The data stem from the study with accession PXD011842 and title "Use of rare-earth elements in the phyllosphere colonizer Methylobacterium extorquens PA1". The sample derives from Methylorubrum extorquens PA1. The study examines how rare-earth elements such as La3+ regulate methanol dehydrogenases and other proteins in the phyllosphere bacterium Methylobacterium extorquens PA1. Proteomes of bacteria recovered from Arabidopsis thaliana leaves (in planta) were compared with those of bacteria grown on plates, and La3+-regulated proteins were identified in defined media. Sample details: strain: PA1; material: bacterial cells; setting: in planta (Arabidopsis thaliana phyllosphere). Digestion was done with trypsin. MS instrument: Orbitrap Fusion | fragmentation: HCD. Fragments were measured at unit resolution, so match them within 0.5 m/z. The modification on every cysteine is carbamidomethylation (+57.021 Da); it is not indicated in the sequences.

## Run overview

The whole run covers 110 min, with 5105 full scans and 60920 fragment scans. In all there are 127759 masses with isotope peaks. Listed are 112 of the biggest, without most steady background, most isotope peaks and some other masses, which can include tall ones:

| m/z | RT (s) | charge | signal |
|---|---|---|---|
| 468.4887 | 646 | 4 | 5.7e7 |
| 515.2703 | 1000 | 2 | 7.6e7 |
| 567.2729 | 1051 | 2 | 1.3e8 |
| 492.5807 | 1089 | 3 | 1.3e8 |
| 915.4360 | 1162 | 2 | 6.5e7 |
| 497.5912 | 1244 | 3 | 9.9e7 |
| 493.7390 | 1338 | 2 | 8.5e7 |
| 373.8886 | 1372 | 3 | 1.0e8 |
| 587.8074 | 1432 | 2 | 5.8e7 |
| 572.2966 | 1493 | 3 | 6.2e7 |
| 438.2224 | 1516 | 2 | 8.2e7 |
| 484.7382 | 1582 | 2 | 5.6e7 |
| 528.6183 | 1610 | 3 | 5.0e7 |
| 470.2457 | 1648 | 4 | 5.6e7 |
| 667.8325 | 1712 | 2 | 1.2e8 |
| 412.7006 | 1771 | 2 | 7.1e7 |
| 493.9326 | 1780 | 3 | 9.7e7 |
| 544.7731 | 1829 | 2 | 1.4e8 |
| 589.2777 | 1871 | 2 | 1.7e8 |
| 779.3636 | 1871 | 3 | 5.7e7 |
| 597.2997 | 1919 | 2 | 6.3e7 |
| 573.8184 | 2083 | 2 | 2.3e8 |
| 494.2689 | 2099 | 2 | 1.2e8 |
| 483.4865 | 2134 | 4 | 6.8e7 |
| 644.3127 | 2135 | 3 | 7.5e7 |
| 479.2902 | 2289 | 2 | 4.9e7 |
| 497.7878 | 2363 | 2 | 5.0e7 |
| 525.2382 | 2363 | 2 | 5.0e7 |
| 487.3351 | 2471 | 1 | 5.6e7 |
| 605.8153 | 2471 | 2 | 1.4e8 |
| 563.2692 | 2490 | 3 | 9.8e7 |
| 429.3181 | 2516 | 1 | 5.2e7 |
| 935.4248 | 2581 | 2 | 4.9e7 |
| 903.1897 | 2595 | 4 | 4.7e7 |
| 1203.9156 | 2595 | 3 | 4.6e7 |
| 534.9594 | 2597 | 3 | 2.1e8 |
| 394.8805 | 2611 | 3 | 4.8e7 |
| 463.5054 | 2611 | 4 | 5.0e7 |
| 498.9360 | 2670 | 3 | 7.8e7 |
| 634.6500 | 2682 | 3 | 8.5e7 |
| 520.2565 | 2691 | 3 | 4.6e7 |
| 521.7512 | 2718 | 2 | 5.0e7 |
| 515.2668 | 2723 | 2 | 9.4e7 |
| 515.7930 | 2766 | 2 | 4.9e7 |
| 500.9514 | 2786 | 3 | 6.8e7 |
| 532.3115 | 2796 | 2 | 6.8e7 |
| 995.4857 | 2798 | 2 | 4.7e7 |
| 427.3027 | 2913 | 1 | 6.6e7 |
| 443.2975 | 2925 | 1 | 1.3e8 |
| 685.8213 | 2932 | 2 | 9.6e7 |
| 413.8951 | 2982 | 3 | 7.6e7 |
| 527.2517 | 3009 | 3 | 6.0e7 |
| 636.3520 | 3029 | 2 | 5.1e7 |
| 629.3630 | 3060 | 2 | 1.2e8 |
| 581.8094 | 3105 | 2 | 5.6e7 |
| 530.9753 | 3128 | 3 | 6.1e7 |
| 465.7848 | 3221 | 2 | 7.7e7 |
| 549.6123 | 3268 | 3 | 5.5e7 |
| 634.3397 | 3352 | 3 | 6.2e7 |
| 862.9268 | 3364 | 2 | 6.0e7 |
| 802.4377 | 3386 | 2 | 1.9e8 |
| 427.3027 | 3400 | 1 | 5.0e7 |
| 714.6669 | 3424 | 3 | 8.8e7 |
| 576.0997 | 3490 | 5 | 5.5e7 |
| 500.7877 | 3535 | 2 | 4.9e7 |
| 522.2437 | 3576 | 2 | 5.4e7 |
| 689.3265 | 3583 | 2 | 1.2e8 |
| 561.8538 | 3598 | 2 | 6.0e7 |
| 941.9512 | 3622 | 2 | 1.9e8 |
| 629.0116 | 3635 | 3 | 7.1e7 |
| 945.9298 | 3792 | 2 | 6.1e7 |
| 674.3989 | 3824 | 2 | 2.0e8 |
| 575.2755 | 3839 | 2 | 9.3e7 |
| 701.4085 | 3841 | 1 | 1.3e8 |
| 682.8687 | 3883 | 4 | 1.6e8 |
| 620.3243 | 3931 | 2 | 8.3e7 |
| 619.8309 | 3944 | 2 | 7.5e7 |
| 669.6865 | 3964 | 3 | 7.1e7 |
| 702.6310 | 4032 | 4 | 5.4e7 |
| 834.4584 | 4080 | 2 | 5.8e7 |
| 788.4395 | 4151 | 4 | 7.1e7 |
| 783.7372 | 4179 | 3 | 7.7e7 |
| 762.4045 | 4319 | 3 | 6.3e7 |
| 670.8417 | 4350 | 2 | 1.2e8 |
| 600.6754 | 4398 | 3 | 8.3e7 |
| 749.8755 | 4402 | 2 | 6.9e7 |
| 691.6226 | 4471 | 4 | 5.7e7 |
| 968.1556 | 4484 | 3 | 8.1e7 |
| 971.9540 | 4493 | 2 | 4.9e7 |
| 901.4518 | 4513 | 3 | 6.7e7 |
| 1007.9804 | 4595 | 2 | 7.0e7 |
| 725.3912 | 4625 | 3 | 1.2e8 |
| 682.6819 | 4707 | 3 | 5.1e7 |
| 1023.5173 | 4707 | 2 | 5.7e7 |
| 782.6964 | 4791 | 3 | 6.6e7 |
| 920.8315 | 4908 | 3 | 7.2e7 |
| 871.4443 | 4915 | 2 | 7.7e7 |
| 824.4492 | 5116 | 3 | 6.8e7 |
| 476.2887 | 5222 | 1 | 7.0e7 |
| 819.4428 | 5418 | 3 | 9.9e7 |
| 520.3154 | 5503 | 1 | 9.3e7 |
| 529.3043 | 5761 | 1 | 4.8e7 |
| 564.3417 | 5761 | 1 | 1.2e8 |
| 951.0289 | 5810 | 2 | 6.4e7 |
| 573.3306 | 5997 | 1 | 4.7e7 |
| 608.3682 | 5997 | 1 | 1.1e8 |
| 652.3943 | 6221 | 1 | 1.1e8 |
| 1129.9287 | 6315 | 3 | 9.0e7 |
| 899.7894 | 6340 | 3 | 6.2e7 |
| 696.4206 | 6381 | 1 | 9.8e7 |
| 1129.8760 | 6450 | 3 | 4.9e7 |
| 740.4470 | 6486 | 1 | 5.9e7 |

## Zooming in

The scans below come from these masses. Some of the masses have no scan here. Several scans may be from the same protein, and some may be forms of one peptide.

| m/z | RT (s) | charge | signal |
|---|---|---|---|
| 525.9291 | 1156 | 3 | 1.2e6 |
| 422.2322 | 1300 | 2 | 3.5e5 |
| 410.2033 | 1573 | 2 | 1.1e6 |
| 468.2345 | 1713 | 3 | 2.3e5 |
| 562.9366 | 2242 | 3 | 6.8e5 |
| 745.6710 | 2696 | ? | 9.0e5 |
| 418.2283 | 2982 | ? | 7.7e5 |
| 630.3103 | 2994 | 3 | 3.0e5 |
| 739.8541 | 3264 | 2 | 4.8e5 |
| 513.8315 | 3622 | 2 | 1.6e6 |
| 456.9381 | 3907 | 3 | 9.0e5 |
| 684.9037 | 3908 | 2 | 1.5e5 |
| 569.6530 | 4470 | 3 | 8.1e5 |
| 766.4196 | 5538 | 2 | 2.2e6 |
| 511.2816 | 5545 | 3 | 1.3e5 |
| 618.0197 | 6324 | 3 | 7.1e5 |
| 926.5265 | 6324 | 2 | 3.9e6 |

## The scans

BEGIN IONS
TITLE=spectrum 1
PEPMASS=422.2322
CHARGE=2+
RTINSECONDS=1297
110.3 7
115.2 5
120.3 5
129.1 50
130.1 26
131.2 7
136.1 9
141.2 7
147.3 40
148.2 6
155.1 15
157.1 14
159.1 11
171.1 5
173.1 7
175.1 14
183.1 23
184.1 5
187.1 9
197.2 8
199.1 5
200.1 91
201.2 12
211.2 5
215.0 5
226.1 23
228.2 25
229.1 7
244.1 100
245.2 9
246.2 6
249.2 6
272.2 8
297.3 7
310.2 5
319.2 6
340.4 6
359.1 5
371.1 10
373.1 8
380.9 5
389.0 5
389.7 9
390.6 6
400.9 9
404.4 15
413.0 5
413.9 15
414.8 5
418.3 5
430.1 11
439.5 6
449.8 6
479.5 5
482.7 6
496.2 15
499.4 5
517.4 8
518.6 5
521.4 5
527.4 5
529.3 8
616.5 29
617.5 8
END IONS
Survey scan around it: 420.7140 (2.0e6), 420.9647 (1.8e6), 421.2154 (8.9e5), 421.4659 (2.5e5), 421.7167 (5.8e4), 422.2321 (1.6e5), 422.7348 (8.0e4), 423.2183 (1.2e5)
Fragment assignments: 129.1 is y1-18, 147.3 is y1, 200.1 is a2, 211.2 is b2-17, 226.1 is y2-18, 228.2 is b2, 244.1 is y2, 297.3 is b3-18, 359.1 is y3, 430.1 is y4, 529.3 is y5, 616.5 is y6, 617.5 is y6 isotope
Assignment: NISVADPK - 0.99

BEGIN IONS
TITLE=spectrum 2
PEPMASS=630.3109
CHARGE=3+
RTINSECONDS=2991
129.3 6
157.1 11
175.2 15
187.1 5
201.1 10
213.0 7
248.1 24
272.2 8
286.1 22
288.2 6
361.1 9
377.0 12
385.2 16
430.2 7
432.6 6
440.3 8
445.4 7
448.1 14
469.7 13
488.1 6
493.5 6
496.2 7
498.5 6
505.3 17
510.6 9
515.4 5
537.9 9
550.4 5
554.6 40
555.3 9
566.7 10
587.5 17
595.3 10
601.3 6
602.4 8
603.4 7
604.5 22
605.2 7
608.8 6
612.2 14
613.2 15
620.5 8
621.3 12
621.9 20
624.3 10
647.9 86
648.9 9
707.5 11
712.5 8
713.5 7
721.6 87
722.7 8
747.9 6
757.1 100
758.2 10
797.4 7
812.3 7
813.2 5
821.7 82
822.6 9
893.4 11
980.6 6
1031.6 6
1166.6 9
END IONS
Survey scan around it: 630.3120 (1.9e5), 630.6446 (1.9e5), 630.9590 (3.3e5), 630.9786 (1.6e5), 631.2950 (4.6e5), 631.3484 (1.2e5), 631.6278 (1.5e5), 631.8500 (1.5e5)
Fragment assignments: 157.1 is y1-18, 175.2 is y1, 248.1 is b2, 272.2 is y2, 377.0 is b3, 430.2 is b4-18, 440.3 is y4, 448.1 is b4, 469.7 is y9^2, 554.6 is y11^2, 604.5 is y12^2, 624.3 is precursor-18^3, 647.9 is y13^2, 712.5 is y14-18^2, 721.6 is y14^2, 747.9 is y15-18^2, 757.1 is y15^2, 821.7 is y16^2
Assignment: SCEAFSVVAGPGMRPAPR - 0.99

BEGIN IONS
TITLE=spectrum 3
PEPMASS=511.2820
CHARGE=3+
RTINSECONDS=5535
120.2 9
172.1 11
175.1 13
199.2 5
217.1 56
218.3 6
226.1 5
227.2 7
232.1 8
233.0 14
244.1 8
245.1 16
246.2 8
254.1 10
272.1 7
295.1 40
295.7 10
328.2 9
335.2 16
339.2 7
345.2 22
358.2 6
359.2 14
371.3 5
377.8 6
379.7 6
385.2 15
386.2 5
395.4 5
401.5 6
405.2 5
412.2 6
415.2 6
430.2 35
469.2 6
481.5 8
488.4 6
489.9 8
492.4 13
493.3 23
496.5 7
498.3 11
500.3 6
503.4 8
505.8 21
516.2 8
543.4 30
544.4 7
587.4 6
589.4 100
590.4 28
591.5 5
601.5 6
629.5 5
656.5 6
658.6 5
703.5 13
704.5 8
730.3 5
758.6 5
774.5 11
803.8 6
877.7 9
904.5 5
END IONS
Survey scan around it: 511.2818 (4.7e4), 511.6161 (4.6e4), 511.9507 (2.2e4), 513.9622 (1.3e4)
Fragment assignments: 120.2 is imm(F), 175.1 is y1, 217.1 is a2, 227.2 is b2-18, 232.1 is y2, 245.1 is b2, 295.1 is y5^2, 328.2 is y3-17, 345.2 is y3, 385.2 is b4-18, 386.2 is b4-18 isotope, 415.2 is b8^2, 492.4 is y4, 498.3 is b5-18, 516.2 is b5, 589.4 is y5, 590.4 is y5 isotope, 629.5 is b6, 703.5 is y6, 758.6 is b7, 774.5 is y7
Assignment: MLGTLLEANPFLGR - 0.99

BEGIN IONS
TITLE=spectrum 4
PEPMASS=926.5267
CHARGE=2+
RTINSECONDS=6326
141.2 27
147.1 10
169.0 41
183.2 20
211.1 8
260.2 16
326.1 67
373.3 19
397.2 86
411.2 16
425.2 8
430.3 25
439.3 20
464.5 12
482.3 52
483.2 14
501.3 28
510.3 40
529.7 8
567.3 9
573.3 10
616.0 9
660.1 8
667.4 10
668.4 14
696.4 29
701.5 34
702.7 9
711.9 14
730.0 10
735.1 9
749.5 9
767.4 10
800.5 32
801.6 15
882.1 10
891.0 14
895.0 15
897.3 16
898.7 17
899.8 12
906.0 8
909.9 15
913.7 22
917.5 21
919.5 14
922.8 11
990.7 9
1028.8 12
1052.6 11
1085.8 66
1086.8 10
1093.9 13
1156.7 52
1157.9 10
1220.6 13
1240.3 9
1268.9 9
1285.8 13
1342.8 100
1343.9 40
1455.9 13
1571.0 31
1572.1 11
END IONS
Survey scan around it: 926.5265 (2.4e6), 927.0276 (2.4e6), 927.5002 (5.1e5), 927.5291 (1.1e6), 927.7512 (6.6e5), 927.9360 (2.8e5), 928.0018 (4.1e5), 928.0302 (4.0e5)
Fragment assignments: 141.2 is a2, 147.1 is y1, 169.0 is b2, 260.2 is y2, 373.3 is y3, 397.2 is b4, 430.3 is y4, 482.3 is a5, 501.3 is y5, 510.3 is b5, 567.3 is b6, 668.4 is a7, 696.4 is b7, 701.5 is y7, 767.4 is b8, 800.5 is y8, 801.6 is y8 isotope, 882.1 is y18-18^2, 891.0 is y18^2, 913.7 is y9, 917.5 is precursor-18^2, 1028.8 is y10, 1052.6 is b11, 1085.8 is y11, 1086.8 is y11 isotope, 1156.7 is y12, 1220.6 is b13-18, 1285.8 is y13, 1342.8 is y14, 1343.9 is y14 isotope, 1455.9 is y15, 1571.0 is y16, 1572.1 is y16 isotope
Assignment: APIDIGEAGDIVSIAGLLK - 0.99

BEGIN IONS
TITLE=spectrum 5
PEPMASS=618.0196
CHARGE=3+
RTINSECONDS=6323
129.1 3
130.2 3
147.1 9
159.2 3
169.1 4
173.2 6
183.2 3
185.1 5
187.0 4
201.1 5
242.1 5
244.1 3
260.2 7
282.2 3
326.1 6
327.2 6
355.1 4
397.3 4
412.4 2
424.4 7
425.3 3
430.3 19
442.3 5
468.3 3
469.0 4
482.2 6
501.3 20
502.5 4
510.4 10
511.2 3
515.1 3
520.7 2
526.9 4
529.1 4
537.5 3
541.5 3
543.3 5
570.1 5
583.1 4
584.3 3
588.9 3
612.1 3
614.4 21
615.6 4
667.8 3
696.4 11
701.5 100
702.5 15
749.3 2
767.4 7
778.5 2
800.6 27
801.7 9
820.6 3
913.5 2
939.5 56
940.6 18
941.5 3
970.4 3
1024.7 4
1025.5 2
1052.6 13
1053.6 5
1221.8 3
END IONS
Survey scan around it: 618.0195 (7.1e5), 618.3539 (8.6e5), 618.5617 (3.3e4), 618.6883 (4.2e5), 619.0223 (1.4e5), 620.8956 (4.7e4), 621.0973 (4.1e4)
The same neutral mass as scan 4, in a different charge state and at about the same time. The peaks in common include that scan's b8, b11, y1, y2, y4, y5, y7 and y8.
Fragment assignments: 129.1 is y1-18, 147.1 is y1, 169.1 is b2, 260.2 is y2, 282.2 is b3, 397.3 is b4, 430.3 is y4, 501.3 is y5, 502.5 is y5 isotope, 510.4 is b5, 511.2 is b5 isotope, 515.1 is y10^2, 526.9 is b11^2, 543.3 is y11^2, 614.4 is y6, 615.6 is y6 isotope, 696.4 is b7, 701.5 is y7, 702.5 is y7 isotope, 767.4 is b8, 800.6 is y8, 801.7 is y8 isotope, 939.5 is b10, 940.6 is b10 isotope, 1052.6 is b11, 1053.6 is b11 isotope
Assignment: APIDIGEAGDIVSIAGLLK - 0.99

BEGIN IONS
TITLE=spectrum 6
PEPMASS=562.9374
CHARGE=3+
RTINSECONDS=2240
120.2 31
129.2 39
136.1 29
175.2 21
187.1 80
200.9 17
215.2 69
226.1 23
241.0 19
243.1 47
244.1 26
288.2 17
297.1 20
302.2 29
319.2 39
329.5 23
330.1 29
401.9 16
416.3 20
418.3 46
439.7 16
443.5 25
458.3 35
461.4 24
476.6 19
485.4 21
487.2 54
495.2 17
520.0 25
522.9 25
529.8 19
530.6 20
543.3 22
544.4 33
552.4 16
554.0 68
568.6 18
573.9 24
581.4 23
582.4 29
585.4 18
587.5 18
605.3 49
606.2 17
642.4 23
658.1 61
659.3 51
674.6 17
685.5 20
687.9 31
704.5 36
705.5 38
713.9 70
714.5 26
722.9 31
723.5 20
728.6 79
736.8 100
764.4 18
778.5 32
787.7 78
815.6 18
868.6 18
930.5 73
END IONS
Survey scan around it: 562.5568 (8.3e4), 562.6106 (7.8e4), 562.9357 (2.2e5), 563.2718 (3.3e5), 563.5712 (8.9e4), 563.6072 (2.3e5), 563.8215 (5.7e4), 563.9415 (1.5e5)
Fragment assignments: 120.2 is imm(F), 136.1 is imm(Y), 175.2 is y1, 215.2 is a2, 243.1 is b2, 302.2 is y3-17, 319.2 is y3, 418.3 is y4, 529.8 is y9^2, 554.0 is b10^2, 581.4 is y5, 587.5 is y10^2, 722.9 is y13^2, 728.6 is b13^2, 787.7 is y14^2, 930.5 is y8
Assignment: IEEAADKDSFYVSGR - 0.99

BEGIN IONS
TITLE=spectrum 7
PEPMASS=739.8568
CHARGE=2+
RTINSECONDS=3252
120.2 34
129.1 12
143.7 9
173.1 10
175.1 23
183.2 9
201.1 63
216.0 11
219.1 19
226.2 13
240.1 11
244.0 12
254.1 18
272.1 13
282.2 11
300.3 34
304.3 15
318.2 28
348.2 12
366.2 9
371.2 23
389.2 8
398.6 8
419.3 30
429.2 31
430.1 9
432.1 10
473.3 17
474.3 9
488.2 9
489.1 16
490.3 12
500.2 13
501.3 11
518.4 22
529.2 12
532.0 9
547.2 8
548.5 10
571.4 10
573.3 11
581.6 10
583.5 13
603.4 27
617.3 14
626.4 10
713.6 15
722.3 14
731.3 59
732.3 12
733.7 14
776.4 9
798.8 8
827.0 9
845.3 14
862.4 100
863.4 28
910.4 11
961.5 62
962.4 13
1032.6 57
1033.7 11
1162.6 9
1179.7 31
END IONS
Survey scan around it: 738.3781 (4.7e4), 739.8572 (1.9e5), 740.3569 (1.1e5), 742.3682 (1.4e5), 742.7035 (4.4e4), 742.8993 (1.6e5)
Fragment assignments: 120.2 is imm(F), 173.1 is a2, 175.1 is y1, 183.2 is b2-18, 201.1 is b2, 282.2 is b3-18, 300.3 is b3, 304.3 is y2, 366.2 is y6^2, 419.3 is a4, 518.4 is b5, 603.4 is y5, 617.3 is b6, 862.4 is y7, 863.4 is y7 isotope, 961.5 is y8, 962.4 is y8 isotope, 1032.6 is y9, 1033.7 is y9 isotope, 1162.6 is y10-17, 1179.7 is y10
Assignment: EAVFAVMQNNAER - 0.99

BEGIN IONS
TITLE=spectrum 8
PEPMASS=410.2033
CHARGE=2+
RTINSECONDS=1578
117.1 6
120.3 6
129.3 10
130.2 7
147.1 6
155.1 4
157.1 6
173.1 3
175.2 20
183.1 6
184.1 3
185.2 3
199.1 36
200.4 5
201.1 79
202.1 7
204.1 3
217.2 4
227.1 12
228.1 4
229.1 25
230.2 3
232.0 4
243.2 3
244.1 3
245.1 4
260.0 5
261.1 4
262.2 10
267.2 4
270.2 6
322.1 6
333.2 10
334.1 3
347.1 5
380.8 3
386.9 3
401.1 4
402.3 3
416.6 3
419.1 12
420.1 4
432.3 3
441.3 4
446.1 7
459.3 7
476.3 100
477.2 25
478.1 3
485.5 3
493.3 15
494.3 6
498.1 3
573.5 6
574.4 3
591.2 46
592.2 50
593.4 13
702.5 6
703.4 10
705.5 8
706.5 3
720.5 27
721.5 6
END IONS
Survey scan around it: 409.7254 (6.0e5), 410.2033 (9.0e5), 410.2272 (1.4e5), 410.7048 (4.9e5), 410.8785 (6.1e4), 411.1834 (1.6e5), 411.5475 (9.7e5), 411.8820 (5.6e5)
Fragment assignments: 175.2 is y1, 201.1 is a2, 229.1 is b2, 322.1 is y2, 419.1 is y3, 420.1 is y3 isotope, 476.3 is y4, 477.2 is y4 isotope, 498.1 is b5, 591.2 is y5, 703.4 is y6-17, 720.5 is y6, 721.5 is y6 isotope
Assignment: VEDGPFR - 0.99

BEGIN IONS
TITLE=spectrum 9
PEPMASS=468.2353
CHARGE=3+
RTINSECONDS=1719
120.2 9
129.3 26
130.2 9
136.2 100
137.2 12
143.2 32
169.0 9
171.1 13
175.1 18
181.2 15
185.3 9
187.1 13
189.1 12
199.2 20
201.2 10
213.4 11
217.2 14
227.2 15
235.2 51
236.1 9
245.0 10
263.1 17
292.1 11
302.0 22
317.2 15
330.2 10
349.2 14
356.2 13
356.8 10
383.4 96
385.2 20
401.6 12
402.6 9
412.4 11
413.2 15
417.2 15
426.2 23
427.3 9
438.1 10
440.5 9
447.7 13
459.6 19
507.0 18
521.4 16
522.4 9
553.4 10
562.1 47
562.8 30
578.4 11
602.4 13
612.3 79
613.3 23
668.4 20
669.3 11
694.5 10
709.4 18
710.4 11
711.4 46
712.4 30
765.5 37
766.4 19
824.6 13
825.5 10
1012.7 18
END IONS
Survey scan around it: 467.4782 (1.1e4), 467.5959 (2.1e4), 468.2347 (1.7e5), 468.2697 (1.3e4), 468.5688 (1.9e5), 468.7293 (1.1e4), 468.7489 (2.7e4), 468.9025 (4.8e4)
Fragment assignments: 136.2 is imm(Y), 175.1 is y1, 235.2 is a2, 263.1 is b2, 356.2 is y6^2, 413.2 is y7^2, 426.2 is y3, 427.3 is y3 isotope, 507.0 is y9^2, 612.3 is y5, 613.3 is y5 isotope, 711.4 is y6
Assignment: VYQGMIVGEHNR - 0.99

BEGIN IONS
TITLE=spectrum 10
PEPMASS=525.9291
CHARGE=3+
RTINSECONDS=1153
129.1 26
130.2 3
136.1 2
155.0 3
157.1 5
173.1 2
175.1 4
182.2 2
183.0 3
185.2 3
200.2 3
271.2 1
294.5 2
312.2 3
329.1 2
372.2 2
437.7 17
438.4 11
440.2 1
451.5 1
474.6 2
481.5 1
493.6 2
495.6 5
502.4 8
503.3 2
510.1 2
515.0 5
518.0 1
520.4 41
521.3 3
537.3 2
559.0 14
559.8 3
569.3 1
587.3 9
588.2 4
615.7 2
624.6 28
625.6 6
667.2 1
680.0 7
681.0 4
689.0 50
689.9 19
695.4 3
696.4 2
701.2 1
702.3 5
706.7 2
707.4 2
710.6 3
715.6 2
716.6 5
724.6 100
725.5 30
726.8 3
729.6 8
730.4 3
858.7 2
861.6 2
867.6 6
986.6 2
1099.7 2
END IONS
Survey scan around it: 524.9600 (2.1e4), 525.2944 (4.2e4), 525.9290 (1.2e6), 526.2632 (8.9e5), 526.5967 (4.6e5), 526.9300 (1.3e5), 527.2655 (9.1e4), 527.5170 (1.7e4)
Fragment assignments: 157.1 is y1-18, 175.1 is y1, 183.0 is b2-17, 200.2 is b2, 312.2 is b3-17, 372.2 is y7^2, 437.7 is y8^2, 495.6 is b8^2, 502.4 is y9^2, 559.0 is y10^2, 587.3 is y6, 588.2 is y6 isotope, 624.6 is y11^2, 680.0 is y12-18^2, 689.0 is y12^2, 702.3 is b6, 724.6 is y13^2
Assignment: KAEMIEMRPSGGNR - 0.99

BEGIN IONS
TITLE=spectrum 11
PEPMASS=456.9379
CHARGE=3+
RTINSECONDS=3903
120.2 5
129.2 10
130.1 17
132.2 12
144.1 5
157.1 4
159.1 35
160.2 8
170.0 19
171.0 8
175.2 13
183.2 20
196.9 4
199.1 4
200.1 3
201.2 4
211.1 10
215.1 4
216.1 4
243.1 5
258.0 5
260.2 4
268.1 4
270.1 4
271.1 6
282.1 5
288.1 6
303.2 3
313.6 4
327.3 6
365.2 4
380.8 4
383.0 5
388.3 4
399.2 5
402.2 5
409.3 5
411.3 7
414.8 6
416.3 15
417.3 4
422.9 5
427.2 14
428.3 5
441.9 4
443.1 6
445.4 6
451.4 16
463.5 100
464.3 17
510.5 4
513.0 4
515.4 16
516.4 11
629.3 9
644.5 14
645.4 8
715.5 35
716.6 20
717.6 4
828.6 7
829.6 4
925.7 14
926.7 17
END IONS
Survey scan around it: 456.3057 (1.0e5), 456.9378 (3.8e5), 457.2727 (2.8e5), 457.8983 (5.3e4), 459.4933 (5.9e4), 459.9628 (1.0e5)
Fragment assignments: 159.1 is imm(W), 175.2 is y1, 260.2 is a2, 270.1 is b2-18, 303.2 is y2, 414.8 is y7^2, 416.3 is y3 or a4, 463.5 is y8^2, 513.0 is y9^2, 515.4 is y4, 644.5 is y5, 645.4 is y5 isotope, 715.5 is y6, 716.6 is y6 isotope, 828.6 is y7, 829.6 is y7 isotope, 925.7 is y8
Assignment: WTGVPLAEVLKR - 0.99

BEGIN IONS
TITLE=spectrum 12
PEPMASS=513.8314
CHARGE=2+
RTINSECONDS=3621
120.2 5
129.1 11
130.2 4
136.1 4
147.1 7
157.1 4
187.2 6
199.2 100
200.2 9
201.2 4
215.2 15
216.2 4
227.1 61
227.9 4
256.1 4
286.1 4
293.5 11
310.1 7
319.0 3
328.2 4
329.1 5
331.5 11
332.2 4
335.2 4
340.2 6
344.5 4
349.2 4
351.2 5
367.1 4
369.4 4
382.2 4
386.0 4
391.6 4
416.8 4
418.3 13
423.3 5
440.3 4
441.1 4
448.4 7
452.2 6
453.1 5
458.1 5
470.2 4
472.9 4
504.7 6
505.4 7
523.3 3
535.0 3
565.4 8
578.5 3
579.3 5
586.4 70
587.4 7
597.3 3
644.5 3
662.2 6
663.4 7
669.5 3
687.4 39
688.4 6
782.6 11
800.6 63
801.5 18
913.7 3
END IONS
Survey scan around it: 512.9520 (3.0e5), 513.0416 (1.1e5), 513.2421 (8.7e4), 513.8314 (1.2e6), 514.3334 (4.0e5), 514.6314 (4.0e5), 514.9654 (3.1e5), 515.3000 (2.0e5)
Fragment assignments: 129.1 is y1-18, 147.1 is y1, 199.2 is a2, 227.1 is b2, 293.5 is y6^2, 340.2 is b3, 418.3 is y4, 423.3 is b4-18, 586.4 is y6, 587.4 is y6 isotope, 687.4 is y7, 688.4 is y7 isotope, 782.6 is y8-18, 800.6 is y8, 801.5 is y8 isotope, 913.7 is y9
Assignment: LLLTPASLAK - 0.99

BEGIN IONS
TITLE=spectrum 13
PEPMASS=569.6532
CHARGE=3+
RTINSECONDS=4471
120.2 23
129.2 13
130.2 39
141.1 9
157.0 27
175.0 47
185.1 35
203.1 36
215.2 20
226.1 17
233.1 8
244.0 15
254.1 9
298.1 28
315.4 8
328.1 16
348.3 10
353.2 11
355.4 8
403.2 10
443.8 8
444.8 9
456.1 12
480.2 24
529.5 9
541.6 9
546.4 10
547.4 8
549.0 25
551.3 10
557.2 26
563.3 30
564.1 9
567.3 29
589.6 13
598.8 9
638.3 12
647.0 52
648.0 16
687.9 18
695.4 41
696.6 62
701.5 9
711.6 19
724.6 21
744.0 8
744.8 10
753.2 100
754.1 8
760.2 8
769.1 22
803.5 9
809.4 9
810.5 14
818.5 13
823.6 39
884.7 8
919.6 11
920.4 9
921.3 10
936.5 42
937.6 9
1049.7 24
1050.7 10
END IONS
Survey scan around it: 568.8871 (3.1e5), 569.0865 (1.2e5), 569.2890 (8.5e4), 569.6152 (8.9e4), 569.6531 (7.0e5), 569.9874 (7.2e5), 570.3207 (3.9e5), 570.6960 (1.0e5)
Fragment assignments: 120.2 is imm(F), 175.0 is y1, 185.1 is b2-18, 203.1 is b2, 348.3 is y6^2, 480.2 is y4, 567.3 is y5, 589.6 is y10^2, 647.0 is y11^2, 695.4 is y6, 696.6 is y12^2, 753.2 is y13^2, 803.5 is y14^2, 823.6 is y7, 884.7 is b8, 936.5 is y8, 937.6 is y8 isotope, 1049.7 is y9, 1050.7 is y9 isotope
Assignment: TTLVDKLLQQSGTFR - 0.99

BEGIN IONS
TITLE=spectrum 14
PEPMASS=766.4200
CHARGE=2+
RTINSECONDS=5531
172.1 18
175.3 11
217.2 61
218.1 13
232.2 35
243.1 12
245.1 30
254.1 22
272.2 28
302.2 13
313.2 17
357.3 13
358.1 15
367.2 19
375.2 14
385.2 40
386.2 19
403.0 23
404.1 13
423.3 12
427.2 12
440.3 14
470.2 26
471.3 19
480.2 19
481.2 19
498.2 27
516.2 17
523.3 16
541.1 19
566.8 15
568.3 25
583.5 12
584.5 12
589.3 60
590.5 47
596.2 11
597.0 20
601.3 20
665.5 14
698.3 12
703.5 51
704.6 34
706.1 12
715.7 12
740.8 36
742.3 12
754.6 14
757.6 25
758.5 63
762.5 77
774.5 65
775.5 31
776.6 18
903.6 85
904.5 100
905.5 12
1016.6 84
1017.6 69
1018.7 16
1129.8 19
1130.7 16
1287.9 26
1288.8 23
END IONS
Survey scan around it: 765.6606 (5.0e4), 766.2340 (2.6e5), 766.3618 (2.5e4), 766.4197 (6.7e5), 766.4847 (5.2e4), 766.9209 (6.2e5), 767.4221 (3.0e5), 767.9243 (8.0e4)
The same neutral mass as scan 3, at another charge and at about the same time. Shared peaks include scan 3's b2, b5, b7, y1, y2, y5, y6 and y7.
Fragment assignments: 175.3 is y1, 217.2 is a2, 232.2 is y2, 245.1 is b2, 302.2 is b3, 375.2 is a4, 385.2 is b4-18, 403.0 is b4, 498.2 is b5-18, 516.2 is b5, 589.3 is y5, 601.3 is a6, 703.5 is y6, 757.6 is precursor-18^2, 758.5 is b7, 774.5 is y7, 775.5 is y7 isotope, 903.6 is y8, 1016.6 is y9, 1017.6 is y9 isotope, 1129.8 is y10, 1130.7 is y10 isotope, 1287.9 is y12, 1288.8 is y12 isotope
Assignment: MLGTLLEANPFLGR - 0.99

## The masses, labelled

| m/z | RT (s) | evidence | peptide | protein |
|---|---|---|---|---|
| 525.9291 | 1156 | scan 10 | KAEMIEMRPSGGNR | typA |
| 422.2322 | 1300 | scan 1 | NISVADPK | Uncharacterized protein (A0A1S1NVT4) |
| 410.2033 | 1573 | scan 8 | VEDGPFR | typA |
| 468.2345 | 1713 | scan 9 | VYQGMIVGEHNR | typA |
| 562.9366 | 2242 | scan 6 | IEEAADKDSFYVSGR | typA |
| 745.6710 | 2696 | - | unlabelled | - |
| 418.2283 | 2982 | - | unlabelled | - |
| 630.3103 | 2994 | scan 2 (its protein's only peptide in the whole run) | SCEAFSVVAGPGMRPAPR | Class I SAM-dependent methyltransferase (A0AAX3W958) (rests on one peptide) |
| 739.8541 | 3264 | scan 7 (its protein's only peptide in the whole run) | EAVFAVMQNNAER | kup (rests on one peptide) |
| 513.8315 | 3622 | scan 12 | LLLTPASLAK | Molybdopterin-binding protein (A0AAX3WAF9) |
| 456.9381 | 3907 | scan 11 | WTGVPLAEVLKR | Molybdopterin-binding protein (A0AAX3WAF9) |
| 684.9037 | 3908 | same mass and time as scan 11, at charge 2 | WTGVPLAEVLKR | Molybdopterin-binding protein (A0AAX3WAF9) |
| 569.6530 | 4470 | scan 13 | TTLVDKLLQQSGTFR | typA |
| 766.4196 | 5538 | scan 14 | MLGTLLEANPFLGR | typA |
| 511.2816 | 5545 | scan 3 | MLGTLLEANPFLGR | typA |
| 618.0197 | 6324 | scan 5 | APIDIGEAGDIVSIAGLLK | typA |
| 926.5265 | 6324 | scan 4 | APIDIGEAGDIVSIAGLLK | typA |

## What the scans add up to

- Scans 3, 4, 5, 6, 8, 9, 10, 13 and 14: 7 peptides of Large ribosomal subunit assembly factor BipA (typA, A0A1S1P7R4, Methylorubrum extorquens). These scans cover residues 17-31, 198-218, 262-280, 346-360, 423-436 and 517-528 of its 608 residues.
- Scans 11 and 12: 2 peptides of Molybdopterin-binding protein (KEC54_18225, A0AAX3WAF9, Methylorubrum extorquens). These scans cover residues 62-71 and 149-160 of its 315 residues.